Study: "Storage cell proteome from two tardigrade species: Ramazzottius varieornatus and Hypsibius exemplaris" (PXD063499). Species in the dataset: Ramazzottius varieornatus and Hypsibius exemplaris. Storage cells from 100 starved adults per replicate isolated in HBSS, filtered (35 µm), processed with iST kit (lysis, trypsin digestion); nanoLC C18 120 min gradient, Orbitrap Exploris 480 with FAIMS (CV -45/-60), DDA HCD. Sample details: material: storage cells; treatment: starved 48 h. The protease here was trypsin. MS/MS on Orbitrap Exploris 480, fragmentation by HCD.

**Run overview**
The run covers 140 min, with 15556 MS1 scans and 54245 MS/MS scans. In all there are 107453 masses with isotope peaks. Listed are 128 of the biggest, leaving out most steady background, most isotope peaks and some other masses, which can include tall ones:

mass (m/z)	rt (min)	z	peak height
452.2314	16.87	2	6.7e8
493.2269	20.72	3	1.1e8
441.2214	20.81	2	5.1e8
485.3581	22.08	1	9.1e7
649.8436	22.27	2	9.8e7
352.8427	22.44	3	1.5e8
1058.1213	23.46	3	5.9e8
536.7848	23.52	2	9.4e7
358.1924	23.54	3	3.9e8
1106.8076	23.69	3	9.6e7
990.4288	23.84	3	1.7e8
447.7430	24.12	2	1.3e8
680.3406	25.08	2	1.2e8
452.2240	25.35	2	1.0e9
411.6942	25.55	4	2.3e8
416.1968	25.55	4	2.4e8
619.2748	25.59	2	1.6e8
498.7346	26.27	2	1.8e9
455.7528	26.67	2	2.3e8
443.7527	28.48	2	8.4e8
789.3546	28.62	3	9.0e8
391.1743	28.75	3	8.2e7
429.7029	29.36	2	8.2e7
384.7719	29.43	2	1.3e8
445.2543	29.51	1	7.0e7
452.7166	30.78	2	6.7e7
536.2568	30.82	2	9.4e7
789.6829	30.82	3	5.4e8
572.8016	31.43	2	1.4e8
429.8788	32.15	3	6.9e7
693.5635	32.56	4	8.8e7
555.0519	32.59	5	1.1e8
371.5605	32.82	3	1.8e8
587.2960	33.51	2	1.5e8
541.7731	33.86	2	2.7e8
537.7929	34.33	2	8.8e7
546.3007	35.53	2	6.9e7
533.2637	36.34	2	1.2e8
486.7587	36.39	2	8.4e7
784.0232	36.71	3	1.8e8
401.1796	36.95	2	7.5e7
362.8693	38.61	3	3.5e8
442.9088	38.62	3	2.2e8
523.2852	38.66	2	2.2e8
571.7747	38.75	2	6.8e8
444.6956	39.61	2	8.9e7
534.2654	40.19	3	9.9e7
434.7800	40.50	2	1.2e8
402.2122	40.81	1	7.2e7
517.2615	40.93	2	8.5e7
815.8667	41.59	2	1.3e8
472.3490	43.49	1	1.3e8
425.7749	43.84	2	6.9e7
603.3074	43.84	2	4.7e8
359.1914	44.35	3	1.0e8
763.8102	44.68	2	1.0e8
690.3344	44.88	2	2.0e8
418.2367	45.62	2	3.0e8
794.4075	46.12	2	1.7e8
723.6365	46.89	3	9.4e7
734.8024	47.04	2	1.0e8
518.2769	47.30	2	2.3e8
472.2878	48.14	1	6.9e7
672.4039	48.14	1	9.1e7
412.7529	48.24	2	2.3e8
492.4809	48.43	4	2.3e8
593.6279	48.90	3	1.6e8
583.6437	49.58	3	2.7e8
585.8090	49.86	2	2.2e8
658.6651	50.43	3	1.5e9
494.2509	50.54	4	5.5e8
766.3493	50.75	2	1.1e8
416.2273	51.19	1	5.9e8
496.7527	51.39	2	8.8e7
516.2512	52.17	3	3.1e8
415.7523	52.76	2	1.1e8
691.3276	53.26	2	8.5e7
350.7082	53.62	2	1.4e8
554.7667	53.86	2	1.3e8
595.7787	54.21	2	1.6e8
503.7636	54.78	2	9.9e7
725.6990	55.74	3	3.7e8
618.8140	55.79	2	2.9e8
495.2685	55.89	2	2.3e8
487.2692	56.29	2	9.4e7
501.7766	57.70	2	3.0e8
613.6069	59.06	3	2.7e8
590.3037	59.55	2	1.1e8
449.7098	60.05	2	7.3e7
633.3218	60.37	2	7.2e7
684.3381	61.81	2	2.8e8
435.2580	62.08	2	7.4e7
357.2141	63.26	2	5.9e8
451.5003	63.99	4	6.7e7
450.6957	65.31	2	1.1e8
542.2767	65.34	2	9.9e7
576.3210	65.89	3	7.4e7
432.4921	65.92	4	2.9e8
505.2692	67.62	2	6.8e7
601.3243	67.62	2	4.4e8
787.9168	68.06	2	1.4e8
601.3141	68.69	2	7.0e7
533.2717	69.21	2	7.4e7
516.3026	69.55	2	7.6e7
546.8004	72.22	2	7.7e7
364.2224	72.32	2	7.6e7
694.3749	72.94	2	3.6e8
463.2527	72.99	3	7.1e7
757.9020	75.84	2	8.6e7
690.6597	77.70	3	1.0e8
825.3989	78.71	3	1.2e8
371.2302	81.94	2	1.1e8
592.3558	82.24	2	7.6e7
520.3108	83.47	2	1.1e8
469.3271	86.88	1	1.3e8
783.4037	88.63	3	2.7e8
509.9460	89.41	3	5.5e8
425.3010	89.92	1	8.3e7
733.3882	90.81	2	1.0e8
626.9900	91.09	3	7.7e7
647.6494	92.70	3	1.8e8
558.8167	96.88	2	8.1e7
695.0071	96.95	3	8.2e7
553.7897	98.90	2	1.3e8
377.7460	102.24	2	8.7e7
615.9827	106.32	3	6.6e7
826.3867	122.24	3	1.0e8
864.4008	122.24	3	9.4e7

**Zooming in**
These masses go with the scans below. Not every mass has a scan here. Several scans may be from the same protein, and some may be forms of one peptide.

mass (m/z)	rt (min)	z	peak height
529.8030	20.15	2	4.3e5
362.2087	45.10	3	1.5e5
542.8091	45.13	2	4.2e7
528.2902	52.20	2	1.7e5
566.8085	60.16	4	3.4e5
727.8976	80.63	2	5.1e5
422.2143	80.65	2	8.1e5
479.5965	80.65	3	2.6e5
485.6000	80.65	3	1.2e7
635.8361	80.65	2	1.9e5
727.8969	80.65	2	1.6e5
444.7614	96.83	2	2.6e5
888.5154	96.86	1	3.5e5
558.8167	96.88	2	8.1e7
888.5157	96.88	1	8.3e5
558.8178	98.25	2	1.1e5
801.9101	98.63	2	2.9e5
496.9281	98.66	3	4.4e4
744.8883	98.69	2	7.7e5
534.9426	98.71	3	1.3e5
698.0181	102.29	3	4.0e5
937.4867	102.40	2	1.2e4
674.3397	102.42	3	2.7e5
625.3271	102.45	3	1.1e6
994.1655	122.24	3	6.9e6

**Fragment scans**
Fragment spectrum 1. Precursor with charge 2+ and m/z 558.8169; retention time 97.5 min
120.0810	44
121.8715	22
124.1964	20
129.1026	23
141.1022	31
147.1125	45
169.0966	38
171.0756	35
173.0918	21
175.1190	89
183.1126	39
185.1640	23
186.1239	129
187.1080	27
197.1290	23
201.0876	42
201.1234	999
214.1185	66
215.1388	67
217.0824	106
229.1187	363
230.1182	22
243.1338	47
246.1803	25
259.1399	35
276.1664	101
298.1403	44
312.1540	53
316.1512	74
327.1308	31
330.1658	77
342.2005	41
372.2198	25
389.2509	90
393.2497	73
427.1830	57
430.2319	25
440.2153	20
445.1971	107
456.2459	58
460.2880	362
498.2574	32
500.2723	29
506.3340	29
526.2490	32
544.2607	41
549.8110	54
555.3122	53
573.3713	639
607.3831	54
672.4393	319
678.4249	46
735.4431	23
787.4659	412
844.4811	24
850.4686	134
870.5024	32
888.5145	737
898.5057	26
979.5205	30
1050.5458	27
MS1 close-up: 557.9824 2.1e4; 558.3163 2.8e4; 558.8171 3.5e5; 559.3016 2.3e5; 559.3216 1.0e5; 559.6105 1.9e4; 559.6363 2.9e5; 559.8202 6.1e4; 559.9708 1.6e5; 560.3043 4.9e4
Annotated peaks: 175.12 -> y1, 197.13 -> internal LT-H2O, 201.12 -> a2, 215.14 -> internal LT, 217.08 -> internal TD, 229.12 -> b2, 259.14 -> y2-NH3, 276.17 -> y2, 298.14 -> internal TDV-H2O, 312.15 -> b3-H2O, 316.15 -> internal TDV, 330.17 -> b3, 372.22 -> y3-NH3, 389.25 -> y3, 427.18 -> b4-H2O, 445.20 -> b4, 460.29 -> y4, 526.25 -> b5-H2O, 544.26 -> b5, 549.81 -> prec-H2O²⁺, 573.37 -> y5, 672.44 -> y6, 787.47 -> y7, 870.50 -> y8-H2O, 888.51 -> y8
Peptide: DLTDVIAITR
Certainty: 99%

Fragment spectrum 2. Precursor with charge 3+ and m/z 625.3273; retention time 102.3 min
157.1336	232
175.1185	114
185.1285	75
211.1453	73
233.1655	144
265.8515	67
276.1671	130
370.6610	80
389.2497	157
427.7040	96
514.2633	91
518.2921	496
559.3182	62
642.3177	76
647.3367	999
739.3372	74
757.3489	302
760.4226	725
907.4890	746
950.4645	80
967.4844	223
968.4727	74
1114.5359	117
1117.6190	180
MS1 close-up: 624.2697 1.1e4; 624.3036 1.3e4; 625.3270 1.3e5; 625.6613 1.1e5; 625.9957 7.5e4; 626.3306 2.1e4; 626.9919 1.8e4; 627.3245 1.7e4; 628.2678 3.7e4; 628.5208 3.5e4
Annotated peaks: 157.13 -> a2, 175.12 -> y1, 185.13 -> b2, 211.15 -> internal PL, 276.17 -> y2, 389.25 -> y3, 514.26 -> b5, 518.29 -> y4, 559.32 -> y9²⁺, 642.32 -> b6, 647.34 -> y5, 739.34 -> b7-H2O, 757.35 -> b7, 760.42 -> y6, 907.49 -> y7, 950.46 -> b9-NH3, 967.48 -> b9, 1114.54 -> b10, 1117.62 -> y9
Peptide: ALSNQQDPLFLEEITR
Certainty: 99%

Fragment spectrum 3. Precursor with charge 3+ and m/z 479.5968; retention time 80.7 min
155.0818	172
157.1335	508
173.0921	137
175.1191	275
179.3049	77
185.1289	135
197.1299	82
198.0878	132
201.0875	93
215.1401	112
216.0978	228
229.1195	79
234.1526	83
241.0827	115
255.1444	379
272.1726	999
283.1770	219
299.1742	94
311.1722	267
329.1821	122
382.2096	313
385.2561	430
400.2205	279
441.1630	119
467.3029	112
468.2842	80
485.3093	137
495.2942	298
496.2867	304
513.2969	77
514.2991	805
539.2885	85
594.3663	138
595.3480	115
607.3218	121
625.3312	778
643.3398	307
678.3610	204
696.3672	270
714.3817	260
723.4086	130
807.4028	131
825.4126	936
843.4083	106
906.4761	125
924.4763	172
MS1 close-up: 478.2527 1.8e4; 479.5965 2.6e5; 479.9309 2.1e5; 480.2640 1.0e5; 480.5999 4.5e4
Annotated peaks: 157.13 -> a2, 173.09 -> internal EA-CO, 175.12 -> y1, 185.13 -> b2, 197.13 -> internal TL-H2O, 198.09 -> internal NT-H2O, 201.09 -> internal EA, 215.14 -> internal TL, 216.10 -> internal NT, 229.12 -> internal VE, 241.08 -> internal E(-h2o)E, 255.14 -> y2-NH3, 272.17 -> y2, 299.17 -> b3, 311.17 -> internal LNT-H2O, 329.18 -> internal LNT, 382.21 -> b4-H2O, 385.26 -> y3, 400.22 -> b4, 441.16 -> internal EAE(-h2o)E, 495.29 -> b5-H2O, 496.29 -> y4-H2O, 514.30 -> y4, 594.37 -> b6-H2O, 595.35 -> b6-NH3, 607.32 -> y5-H2O, 625.33 -> y5, 678.36 -> y6-H2O, 696.37 -> y6, 723.41 -> b7-H2O, 807.40 -> y7-H2O, 825.41 -> y7, 906.48 -> y8-H2O, 924.48 -> y8
Peptide: ALNTLVEAE(-h2o)EIPR
Certainty: 60%
Runners-up: ALNTLVE(-h2o)AEEIPR (confidence 25%)
Too few site-determining ions to place the modification firmly.

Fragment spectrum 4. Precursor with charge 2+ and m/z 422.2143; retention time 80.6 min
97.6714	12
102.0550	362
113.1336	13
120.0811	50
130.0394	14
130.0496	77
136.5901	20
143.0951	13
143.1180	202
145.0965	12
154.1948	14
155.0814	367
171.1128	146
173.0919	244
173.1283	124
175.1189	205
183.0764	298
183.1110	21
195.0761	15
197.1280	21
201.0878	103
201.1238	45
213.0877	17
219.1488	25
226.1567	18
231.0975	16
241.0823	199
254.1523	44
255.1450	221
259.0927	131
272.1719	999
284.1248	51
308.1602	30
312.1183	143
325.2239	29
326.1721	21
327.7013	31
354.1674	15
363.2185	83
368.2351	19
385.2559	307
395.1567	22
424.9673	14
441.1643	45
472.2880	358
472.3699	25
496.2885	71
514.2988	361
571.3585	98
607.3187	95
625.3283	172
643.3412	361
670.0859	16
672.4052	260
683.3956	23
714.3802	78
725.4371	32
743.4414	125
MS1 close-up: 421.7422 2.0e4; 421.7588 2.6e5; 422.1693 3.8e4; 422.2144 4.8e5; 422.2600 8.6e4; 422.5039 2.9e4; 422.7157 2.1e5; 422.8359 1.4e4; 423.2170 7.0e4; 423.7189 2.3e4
Annotated peaks: 102.06 -> a1, 173.09 -> a2, 175.12 -> y1, 183.08 -> b2-H2O, 201.09 -> b2, 231.10 -> internal EE-CO, 241.08 -> internal EE-H2O, 255.15 -> y2-NH3, 259.09 -> internal EE, 272.17 -> y2, 312.12 -> b3-H2O, 385.26 -> y3, 441.16 -> b4-H2O, 496.29 -> y4-H2O, 514.30 -> y4, 625.33 -> y5-H2O, 643.34 -> y5, 714.38 -> y6
Peptide: EAEEIPR
Certainty: 99%

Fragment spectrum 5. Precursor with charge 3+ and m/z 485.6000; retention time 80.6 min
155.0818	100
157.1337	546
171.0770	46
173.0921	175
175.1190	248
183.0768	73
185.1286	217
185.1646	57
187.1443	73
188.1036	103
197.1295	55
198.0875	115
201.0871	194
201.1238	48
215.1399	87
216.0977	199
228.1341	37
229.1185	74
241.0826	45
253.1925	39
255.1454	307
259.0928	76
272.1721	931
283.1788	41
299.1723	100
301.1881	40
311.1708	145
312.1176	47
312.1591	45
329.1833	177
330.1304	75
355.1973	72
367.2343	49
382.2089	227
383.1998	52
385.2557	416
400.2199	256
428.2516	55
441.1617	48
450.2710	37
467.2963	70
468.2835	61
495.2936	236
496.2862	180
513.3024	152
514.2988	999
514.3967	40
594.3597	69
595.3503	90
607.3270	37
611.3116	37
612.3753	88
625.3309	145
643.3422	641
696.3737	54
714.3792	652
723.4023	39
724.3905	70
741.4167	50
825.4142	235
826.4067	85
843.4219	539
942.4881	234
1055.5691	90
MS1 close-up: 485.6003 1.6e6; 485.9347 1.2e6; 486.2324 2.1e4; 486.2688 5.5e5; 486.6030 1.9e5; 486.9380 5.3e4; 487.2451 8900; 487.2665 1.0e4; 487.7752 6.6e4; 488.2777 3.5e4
Compared with scan 4, the neutral mass is about 611.36 Da heavier. The two peak together, so the shorter may have broken off the longer in the ion source. Recurring here: scan 4's y1, y2, y3, y4, y5 and y6.
Annotated peaks: 157.13 -> a2, 173.09 -> internal EA-CO, 175.12 -> y1, 183.08 -> internal EA-H2O, 185.13 -> b2, 187.14 -> internal TL-CO, 188.10 -> internal NT-CO, 197.13 -> internal TL-H2O, 198.09 -> internal NT-H2O, 201.09 -> internal EA, 201.12 -> internal VE-CO, 215.14 -> internal TL, 216.10 -> internal NT, 228.13 -> internal LN, 229.12 -> internal VE, 241.08 -> internal EE-H2O, 255.15 -> y2-NH3, 259.09 -> internal EE, 272.17 -> y2, 299.17 -> b3, 311.17 -> internal LNT-H2O, 312.12 -> internal EAE-H2O, 329.18 -> internal LNT, 330.13 -> internal EAE, 382.21 -> b4-H2O, 385.26 -> y3, 400.22 -> b4, 428.25 -> internal NTLV, 495.29 -> b5-H2O, 496.29 -> y4-H2O, 513.30 -> b5, 514.30 -> y4, 594.36 -> b6-H2O, 595.35 -> b6-NH3, 612.38 -> b6, 625.33 -> y5-H2O, 643.34 -> y5, 696.37 -> y6-H2O, 714.38 -> y6, 723.40 -> b7-H2O, 724.39 -> b7-NH3, 741.42 -> b7, 825.41 -> y7-H2O, 843.42 -> y7, 942.49 -> y8, 1055.57 -> y9
Peptide: ALNTLVEAEEIPR
Certainty: 99%

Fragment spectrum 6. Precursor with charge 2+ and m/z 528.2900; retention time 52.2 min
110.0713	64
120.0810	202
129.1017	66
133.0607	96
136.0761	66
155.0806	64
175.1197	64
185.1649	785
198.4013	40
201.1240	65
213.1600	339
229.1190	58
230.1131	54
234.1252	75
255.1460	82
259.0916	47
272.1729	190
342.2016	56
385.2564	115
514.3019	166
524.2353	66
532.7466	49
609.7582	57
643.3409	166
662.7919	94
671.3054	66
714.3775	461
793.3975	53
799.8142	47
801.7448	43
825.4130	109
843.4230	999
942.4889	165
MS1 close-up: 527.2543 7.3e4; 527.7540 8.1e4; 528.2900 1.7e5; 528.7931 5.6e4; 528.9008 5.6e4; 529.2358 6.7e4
Compared with scan 4, the neutral mass is about 212.15 Da heavier. Shared peaks include that scan's y1, y2, y3, y4, y5 and y6.
Annotated peaks: 175.12 -> y1, 185.16 -> a2, 201.12 -> internal VE-CO, 213.16 -> b2, 229.12 -> internal VE, 255.15 -> y2-NH3, 259.09 -> internal EE, 272.17 -> y2, 342.20 -> b3, 385.26 -> y3, 514.30 -> y4, 643.34 -> y5, 714.38 -> y6, 825.41 -> y7-H2O, 843.42 -> y7, 942.49 -> y8
Peptide: LVEAEEIPR
Certainty: 99%

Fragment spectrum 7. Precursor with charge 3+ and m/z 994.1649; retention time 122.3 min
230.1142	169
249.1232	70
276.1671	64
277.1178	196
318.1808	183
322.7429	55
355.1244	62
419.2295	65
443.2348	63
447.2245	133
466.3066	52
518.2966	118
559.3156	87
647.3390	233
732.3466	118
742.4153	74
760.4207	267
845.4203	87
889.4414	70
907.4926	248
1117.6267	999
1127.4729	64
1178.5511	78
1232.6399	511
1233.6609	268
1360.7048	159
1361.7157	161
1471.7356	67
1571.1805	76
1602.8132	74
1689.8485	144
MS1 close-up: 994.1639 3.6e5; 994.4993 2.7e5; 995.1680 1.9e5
Compared with scan 2, this peptide measures about 1106.51 Da heavier. The peaks in common include that scan's y2, y4, y5, y6, y7, y9 and y9²⁺.
Annotated peaks: 249.12 -> internal FE-CO, 276.17 -> y2, 277.12 -> internal FE, 318.18 -> b3, 419.23 -> a4, 443.23 -> internal PVVM(ox), 447.22 -> b4, 518.30 -> y4, 559.32 -> y9²⁺, 647.34 -> y5, 742.42 -> b7, 760.42 -> y6, 845.42 -> y14²⁺, 889.44 -> b8, 907.49 -> y7, 1117.63 -> y9, 1178.55 -> b11, 1232.64 -> y10, 1360.70 -> y11, 1361.72 -> y11+i, 1471.74 -> y12-NH3, 1602.81 -> y13, 1689.85 -> y14
Peptide: AVFEPVVM(ox)AM(ox)ALSNQQDPLFLEEITR
Certainty: 99%

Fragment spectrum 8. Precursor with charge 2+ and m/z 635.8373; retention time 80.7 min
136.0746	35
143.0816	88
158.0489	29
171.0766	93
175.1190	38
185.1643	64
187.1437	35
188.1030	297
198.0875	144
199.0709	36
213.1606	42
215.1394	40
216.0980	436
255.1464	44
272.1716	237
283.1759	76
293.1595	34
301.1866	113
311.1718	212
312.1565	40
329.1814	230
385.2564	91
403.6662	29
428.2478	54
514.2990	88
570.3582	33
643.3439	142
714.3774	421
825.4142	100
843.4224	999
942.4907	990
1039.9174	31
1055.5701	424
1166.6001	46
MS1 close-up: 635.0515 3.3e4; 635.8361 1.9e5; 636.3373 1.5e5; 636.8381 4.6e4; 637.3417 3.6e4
Compared with scan 5, this peptide measures about 184.12 Da lighter. The two peak together, so the shorter may have broken off the longer in the ion source. Recurring here: that scan's y2, y3, y4, y5, y6, y7, y8 and y9. Shifted by that mass: that scan's b4 to 216.10 (b2 here), b5 to 329.18 (b3 here), b6 to 428.25 (b4 here).
Annotated peaks: 175.12 -> y1, 185.16 -> internal LV-CO, 187.14 -> internal TL-CO, 188.10 -> a2, 198.09 -> b2-H2O, 199.07 -> b2-NH3, 213.16 -> internal LV, 215.14 -> internal TL, 216.10 -> b2, 255.15 -> y2-NH3, 272.17 -> y2, 301.19 -> a3, 311.17 -> b3-H2O, 312.16 -> b3-NH3, 329.18 -> b3, 385.26 -> y3, 428.25 -> b4, 514.30 -> y4, 643.34 -> y5, 714.38 -> y6, 825.41 -> y7-H2O, 843.42 -> y7, 942.49 -> y8, 1055.57 -> y9
Peptide: NTLVEAEEIPR
Certainty: 99%

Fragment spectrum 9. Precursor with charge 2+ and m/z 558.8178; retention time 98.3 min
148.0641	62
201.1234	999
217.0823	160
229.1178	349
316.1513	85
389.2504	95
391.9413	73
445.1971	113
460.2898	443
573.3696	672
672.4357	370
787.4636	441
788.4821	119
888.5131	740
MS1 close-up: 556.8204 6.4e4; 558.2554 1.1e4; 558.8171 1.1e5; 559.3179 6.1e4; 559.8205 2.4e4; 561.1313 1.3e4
The same precursor as scan 1. Shared peaks include that scan's b2, b4, y3, y4, y5, y6, y7 and y8.
Annotated peaks: 201.12 -> a2, 217.08 -> internal TD, 229.12 -> b2, 316.15 -> internal TDV, 389.25 -> y3, 445.20 -> b4, 460.29 -> y4, 573.37 -> y5, 672.44 -> y6, 787.46 -> y7, 888.51 -> y8
Peptide: DLTDVIAITR
Certainty: 99%

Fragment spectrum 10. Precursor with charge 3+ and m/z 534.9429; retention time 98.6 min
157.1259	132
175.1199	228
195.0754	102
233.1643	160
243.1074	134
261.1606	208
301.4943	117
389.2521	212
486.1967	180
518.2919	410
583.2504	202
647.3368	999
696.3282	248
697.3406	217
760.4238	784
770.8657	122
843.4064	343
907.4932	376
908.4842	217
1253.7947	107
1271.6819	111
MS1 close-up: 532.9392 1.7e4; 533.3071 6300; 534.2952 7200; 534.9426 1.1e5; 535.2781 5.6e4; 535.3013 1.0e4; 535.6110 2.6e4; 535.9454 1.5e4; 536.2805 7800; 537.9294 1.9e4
Compared with scan 2, the neutral mass is about 271.15 Da lighter. Shared peaks include that scan's y1, y3, y4, y5, y6 and y7. Shifted by that mass: that scan's b5 to 243.11 (b2 here), b7 to 486.20 (b4 here), b9 to 696.33 (b6 here).
Annotated peaks: 175.12 -> y1, 233.16 -> internal LF-CO, 243.11 -> b2, 261.16 -> internal LF, 389.25 -> y3, 486.20 -> b4, 518.29 -> y4, 583.25 -> b5, 647.34 -> y5, 696.33 -> b6, 760.42 -> y6, 843.41 -> b7, 907.49 -> y7
Peptide: NQQDPLFLEEITR
Certainty: 99%

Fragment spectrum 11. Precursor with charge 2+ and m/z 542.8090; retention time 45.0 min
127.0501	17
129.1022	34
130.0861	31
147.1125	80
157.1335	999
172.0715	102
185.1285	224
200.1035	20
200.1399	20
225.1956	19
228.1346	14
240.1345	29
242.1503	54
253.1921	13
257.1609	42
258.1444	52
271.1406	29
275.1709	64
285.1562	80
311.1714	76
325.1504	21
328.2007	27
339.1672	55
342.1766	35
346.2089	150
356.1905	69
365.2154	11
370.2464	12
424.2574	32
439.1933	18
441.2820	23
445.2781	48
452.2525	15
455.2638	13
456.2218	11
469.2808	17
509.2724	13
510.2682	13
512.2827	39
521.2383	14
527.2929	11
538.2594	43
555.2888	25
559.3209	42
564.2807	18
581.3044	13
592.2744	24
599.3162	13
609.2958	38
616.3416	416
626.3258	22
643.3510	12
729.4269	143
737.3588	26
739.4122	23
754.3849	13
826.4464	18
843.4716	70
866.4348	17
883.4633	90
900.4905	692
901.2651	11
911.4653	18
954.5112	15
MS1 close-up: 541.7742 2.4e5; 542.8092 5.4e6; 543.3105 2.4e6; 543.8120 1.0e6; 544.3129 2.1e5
Annotated peaks: 129.10 -> y1-H2O, 130.09 -> y1-NH3, 147.11 -> y1, 157.13 -> a2, 172.07 -> internal GN, 185.13 -> b2, 200.10 -> internal AQ, 200.14 -> internal NL-CO, 228.13 -> internal NL, 242.15 -> b3, 257.16 -> y2-H2O, 258.14 -> y2-NH3, 271.14 -> internal GNV, 275.17 -> y2, 285.16 -> internal IGN, 328.20 -> y3-H2O, 339.17 -> b4-NH3, 342.18 -> internal GNLG, 346.21 -> y3, 356.19 -> b4, 365.22 -> y7²⁺, 441.28 -> a5, 445.28 -> y4, 452.25 -> b5-NH3, 469.28 -> b5, 509.27 -> b6-NH3, 559.32 -> y5, 599.32 -> y6-NH3, 616.34 -> y6, 729.43 -> y7, 739.41 -> b8, 826.45 -> y8-NH3, 843.47 -> y8, 883.46 -> y9-NH3, 900.49 -> y9
Peptide: AIGNLGNVAQK
Certainty: 99%

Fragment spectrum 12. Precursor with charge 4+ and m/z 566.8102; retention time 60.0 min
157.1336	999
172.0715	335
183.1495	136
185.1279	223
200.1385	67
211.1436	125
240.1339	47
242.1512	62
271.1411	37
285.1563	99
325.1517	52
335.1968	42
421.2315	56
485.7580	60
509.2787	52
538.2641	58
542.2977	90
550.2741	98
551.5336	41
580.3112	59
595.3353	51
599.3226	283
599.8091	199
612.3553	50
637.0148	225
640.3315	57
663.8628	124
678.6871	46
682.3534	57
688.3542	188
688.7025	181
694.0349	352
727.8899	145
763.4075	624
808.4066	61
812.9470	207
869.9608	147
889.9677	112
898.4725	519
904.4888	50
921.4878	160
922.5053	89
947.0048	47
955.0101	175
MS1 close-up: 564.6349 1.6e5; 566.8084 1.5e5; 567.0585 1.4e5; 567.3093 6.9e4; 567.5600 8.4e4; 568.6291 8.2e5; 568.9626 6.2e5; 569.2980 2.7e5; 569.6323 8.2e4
Against scan 11, this peptide measures about 1179.61 Da heavier. Shared peaks include scan 11's b2 and b3. Shifted by that mass, divided by the ion's charge: scan 11's y7²⁺ to 955.01 (y17²⁺ here).
Annotated peaks: 157.13 -> a2, 172.07 -> internal GN, 185.13 -> b2, 242.15 -> b3, 271.14 -> internal GNV, 285.16 -> internal IGN, 421.23 -> y7²⁺, 485.76 -> y8²⁺, 509.28 -> y13³⁺, 542.30 -> y14³⁺, 550.27 -> y9²⁺, 580.31 -> y15³⁺, 595.34 -> y5-NH3, 599.32 -> y16³⁺, 599.81 -> y10²⁺, 612.36 -> y5, 637.01 -> y17³⁺, 640.33 -> b7, 663.86 -> y11²⁺, 694.03 -> y19³⁺, 727.89 -> y12²⁺, 763.41 -> y13²⁺, 812.95 -> y14²⁺, 869.96 -> y15²⁺, 889.97 -> y16-NH3²⁺, 898.47 -> y16²⁺, 921.49 -> b10-NH3, 955.01 -> y17²⁺
Peptide: AIGNLGNVAQKVEETQPSRPR
Certainty: 99%

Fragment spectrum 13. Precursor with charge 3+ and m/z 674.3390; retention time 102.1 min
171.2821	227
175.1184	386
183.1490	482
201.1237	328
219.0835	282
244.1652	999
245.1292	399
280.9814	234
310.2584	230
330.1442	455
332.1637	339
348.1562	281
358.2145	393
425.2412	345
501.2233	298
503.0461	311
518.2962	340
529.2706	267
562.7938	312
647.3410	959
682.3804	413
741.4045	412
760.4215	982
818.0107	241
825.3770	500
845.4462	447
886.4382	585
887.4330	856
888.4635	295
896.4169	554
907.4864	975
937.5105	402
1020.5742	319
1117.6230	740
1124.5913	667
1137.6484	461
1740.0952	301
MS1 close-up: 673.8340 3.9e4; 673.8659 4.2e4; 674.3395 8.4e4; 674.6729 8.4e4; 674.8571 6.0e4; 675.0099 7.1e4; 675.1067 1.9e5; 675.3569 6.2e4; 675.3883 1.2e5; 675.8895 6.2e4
Compared with scan 7, the neutral mass is about 959.48 Da lighter. Recurring here: scan 7's y4, y5, y6, y7 and y9.
Annotated peaks: 175.12 -> y1, 219.08 -> b2, 330.14 -> internal SNQ, 332.16 -> b3, 358.21 -> internal PLF, 518.30 -> y4, 647.34 -> y5, 760.42 -> y6, 907.49 -> y7, 1020.57 -> y8, 1117.62 -> y9
Peptide: M(ox)ALSNQQDPLFLEEITR
Certainty: 99%

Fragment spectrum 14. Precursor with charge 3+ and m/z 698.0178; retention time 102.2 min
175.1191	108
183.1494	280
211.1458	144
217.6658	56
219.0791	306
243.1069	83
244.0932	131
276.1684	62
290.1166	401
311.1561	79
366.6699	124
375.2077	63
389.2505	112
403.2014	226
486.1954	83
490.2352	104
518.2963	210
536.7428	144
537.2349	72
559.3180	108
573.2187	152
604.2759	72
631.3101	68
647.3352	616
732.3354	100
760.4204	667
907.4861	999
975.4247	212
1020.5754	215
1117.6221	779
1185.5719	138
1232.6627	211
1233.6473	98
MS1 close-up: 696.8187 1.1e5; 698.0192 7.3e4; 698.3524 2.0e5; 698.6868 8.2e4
Compared with scan 13, the neutral mass is about 71.04 Da heavier. Shared peaks include scan 13's y1, y4, y5, y6, y7, y8 and y9. Moved by the same mass: that scan's b2 to 290.12 (b3 here), b3 to 403.20 (b4 here).
Annotated peaks: 175.12 -> y1, 183.15 -> internal PL-CO, 211.15 -> internal PL, 219.08 -> b2, 243.11 -> internal NQ, 244.09 -> internal QD, 276.17 -> y2, 290.12 -> b3, 375.21 -> a4, 389.25 -> y3, 403.20 -> b4, 486.20 -> internal NQQD, 490.24 -> b5, 518.30 -> y4, 559.32 -> y9²⁺, 604.28 -> b6, 647.34 -> y5, 732.34 -> b7, 760.42 -> y6, 907.49 -> y7, 975.42 -> b9, 1020.58 -> y8, 1117.62 -> y9, 1185.57 -> b11, 1232.66 -> y10
Peptide: AM(ox)ALSNQQDPLFLEEITR
Certainty: 99%

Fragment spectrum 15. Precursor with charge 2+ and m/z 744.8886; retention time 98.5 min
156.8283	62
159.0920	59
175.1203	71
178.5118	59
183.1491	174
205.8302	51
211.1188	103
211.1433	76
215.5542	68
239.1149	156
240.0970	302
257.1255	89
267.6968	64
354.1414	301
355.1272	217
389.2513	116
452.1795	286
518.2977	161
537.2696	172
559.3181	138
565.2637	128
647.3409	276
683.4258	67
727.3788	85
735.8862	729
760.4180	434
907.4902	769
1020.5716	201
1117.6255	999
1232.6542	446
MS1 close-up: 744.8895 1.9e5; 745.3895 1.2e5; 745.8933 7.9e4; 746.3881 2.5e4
Against scan 10, the neutral mass is about 114.04 Da lighter. The two peak together, so the shorter may have broken off the longer in the ion source. Shared peaks include that scan's y1, y3, y4, y5, y6 and y7.
Annotated peaks: 175.12 -> y1, 183.15 -> internal PL-CO, 211.14 -> internal PL, 239.11 -> b2-H2O, 240.10 -> b2-NH3, 257.13 -> b2, 354.14 -> b3-H2O, 355.13 -> b3-NH3, 389.25 -> y3, 452.18 -> b4-NH3, 518.30 -> y4, 559.32 -> y9²⁺, 565.26 -> b5-NH3, 647.34 -> y5, 735.89 -> prec-H2O²⁺, 760.42 -> y6, 907.49 -> y7, 1020.57 -> y8, 1117.63 -> y9, 1232.65 -> y10
Peptide: QQDPLFLEEITR
Certainty: 99%

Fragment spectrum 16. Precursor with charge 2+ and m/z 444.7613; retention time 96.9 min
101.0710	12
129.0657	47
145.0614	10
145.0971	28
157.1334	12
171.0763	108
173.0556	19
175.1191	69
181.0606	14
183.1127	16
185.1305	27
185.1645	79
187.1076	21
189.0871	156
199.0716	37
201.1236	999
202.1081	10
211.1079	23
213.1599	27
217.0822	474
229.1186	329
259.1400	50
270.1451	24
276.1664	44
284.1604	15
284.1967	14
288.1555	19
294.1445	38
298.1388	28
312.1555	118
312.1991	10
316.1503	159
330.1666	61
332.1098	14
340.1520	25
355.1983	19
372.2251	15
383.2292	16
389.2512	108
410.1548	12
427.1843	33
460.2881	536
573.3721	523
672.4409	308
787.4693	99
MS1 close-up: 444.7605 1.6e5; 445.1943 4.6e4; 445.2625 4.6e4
Against scan 1, the neutral mass is about 228.11 Da lighter. Recurring here: that scan's y1, y2, y3, y4, y5, y6 and y7. Shifted by that mass: scan 1's b4 to 217.08 (b2 here), b5 to 316.15 (b3 here).
Annotated peaks: 157.13 -> internal IA-CO, 175.12 -> y1, 185.13 -> internal IA, 185.16 -> internal VI-CO, 189.09 -> a2, 199.07 -> b2-H2O, 213.16 -> internal VI, 217.08 -> b2, 259.14 -> y2-NH3, 276.17 -> y2, 284.20 -> internal VIA, 288.16 -> a3, 298.14 -> b3-H2O, 316.15 -> b3, 372.23 -> y3-NH3, 389.25 -> y3, 460.29 -> y4, 573.37 -> y5, 672.44 -> y6, 787.47 -> y7
Peptide: TDVIAITR
Certainty: 99%

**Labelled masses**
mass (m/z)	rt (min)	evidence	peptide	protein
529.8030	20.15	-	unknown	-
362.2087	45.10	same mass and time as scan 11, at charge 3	AIGNLGNVAQK	Vitellogenin domain-containing protein (A0A1D1UL60)
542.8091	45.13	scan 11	AIGNLGNVAQK	Vitellogenin domain-containing protein (A0A1D1UL60)
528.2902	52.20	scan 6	LVEAEEIPR	Vitellogenin domain-containing protein (A0A1D1UL60)
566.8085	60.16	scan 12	AIGNLGNVAQKVEETQPSRPR	Vitellogenin domain-containing protein (A0A1D1UL60)
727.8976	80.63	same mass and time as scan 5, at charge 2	ALNTLVEAEEIPR	Vitellogenin domain-containing protein (A0A1D1UL60)
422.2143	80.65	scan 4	EAEEIPR	Vitellogenin domain-containing protein (A0A1D1UL60)
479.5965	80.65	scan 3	ALNTLVEAE(-h2o)EIPR (site uncertain)	Vitellogenin domain-containing protein (A0A1D1UL60)
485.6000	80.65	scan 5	ALNTLVEAEEIPR	Vitellogenin domain-containing protein (A0A1D1UL60)
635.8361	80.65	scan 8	NTLVEAEEIPR	Vitellogenin domain-containing protein (A0A1D1UL60)
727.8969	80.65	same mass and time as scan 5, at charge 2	ALNTLVEAEEIPR	Vitellogenin domain-containing protein (A0A1D1UL60)
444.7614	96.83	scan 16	TDVIAITR	Vitellogenin domain-containing protein (A0A1D1UL60)
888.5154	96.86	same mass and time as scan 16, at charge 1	TDVIAITR	Vitellogenin domain-containing protein (A0A1D1UL60)
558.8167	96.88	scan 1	DLTDVIAITR	Vitellogenin domain-containing protein (A0A1D1UL60)
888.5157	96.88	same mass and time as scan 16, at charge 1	TDVIAITR	Vitellogenin domain-containing protein (A0A1D1UL60)
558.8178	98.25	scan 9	DLTDVIAITR	Vitellogenin domain-containing protein (A0A1D1UL60)
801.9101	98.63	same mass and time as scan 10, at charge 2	NQQDPLFLEEITR	Vitellogenin domain-containing protein (A0A1D1UL60)
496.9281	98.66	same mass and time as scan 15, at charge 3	QQDPLFLEEITR	Vitellogenin domain-containing protein (A0A1D1UL60)
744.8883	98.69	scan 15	QQDPLFLEEITR	Vitellogenin domain-containing protein (A0A1D1UL60)
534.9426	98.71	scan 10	NQQDPLFLEEITR	Vitellogenin domain-containing protein (A0A1D1UL60)
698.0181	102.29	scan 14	AM(ox)ALSNQQDPLFLEEITR	Vitellogenin domain-containing protein (A0A1D1UL60)
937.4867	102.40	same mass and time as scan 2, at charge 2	ALSNQQDPLFLEEITR	Vitellogenin domain-containing protein (A0A1D1UL60)
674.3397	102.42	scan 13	M(ox)ALSNQQDPLFLEEITR	Vitellogenin domain-containing protein (A0A1D1UL60)
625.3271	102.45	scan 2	ALSNQQDPLFLEEITR	Vitellogenin domain-containing protein (A0A1D1UL60)
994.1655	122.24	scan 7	AVFEPVVM(ox)AM(ox)ALSNQQDPLFLEEITR	Vitellogenin domain-containing protein (A0A1D1UL60)

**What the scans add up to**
- Scans 1, 2, 3, 4, 5, 6, 7, 8, 9, 10, 11, 12, 13, 14, 15 and 16: 14 peptides of Vitellogenin domain-containing protein (RvY_01091-1, A0A1D1UL60). These scans cover residues 386-395, 424-462 and 539-559 of its 3233 residues.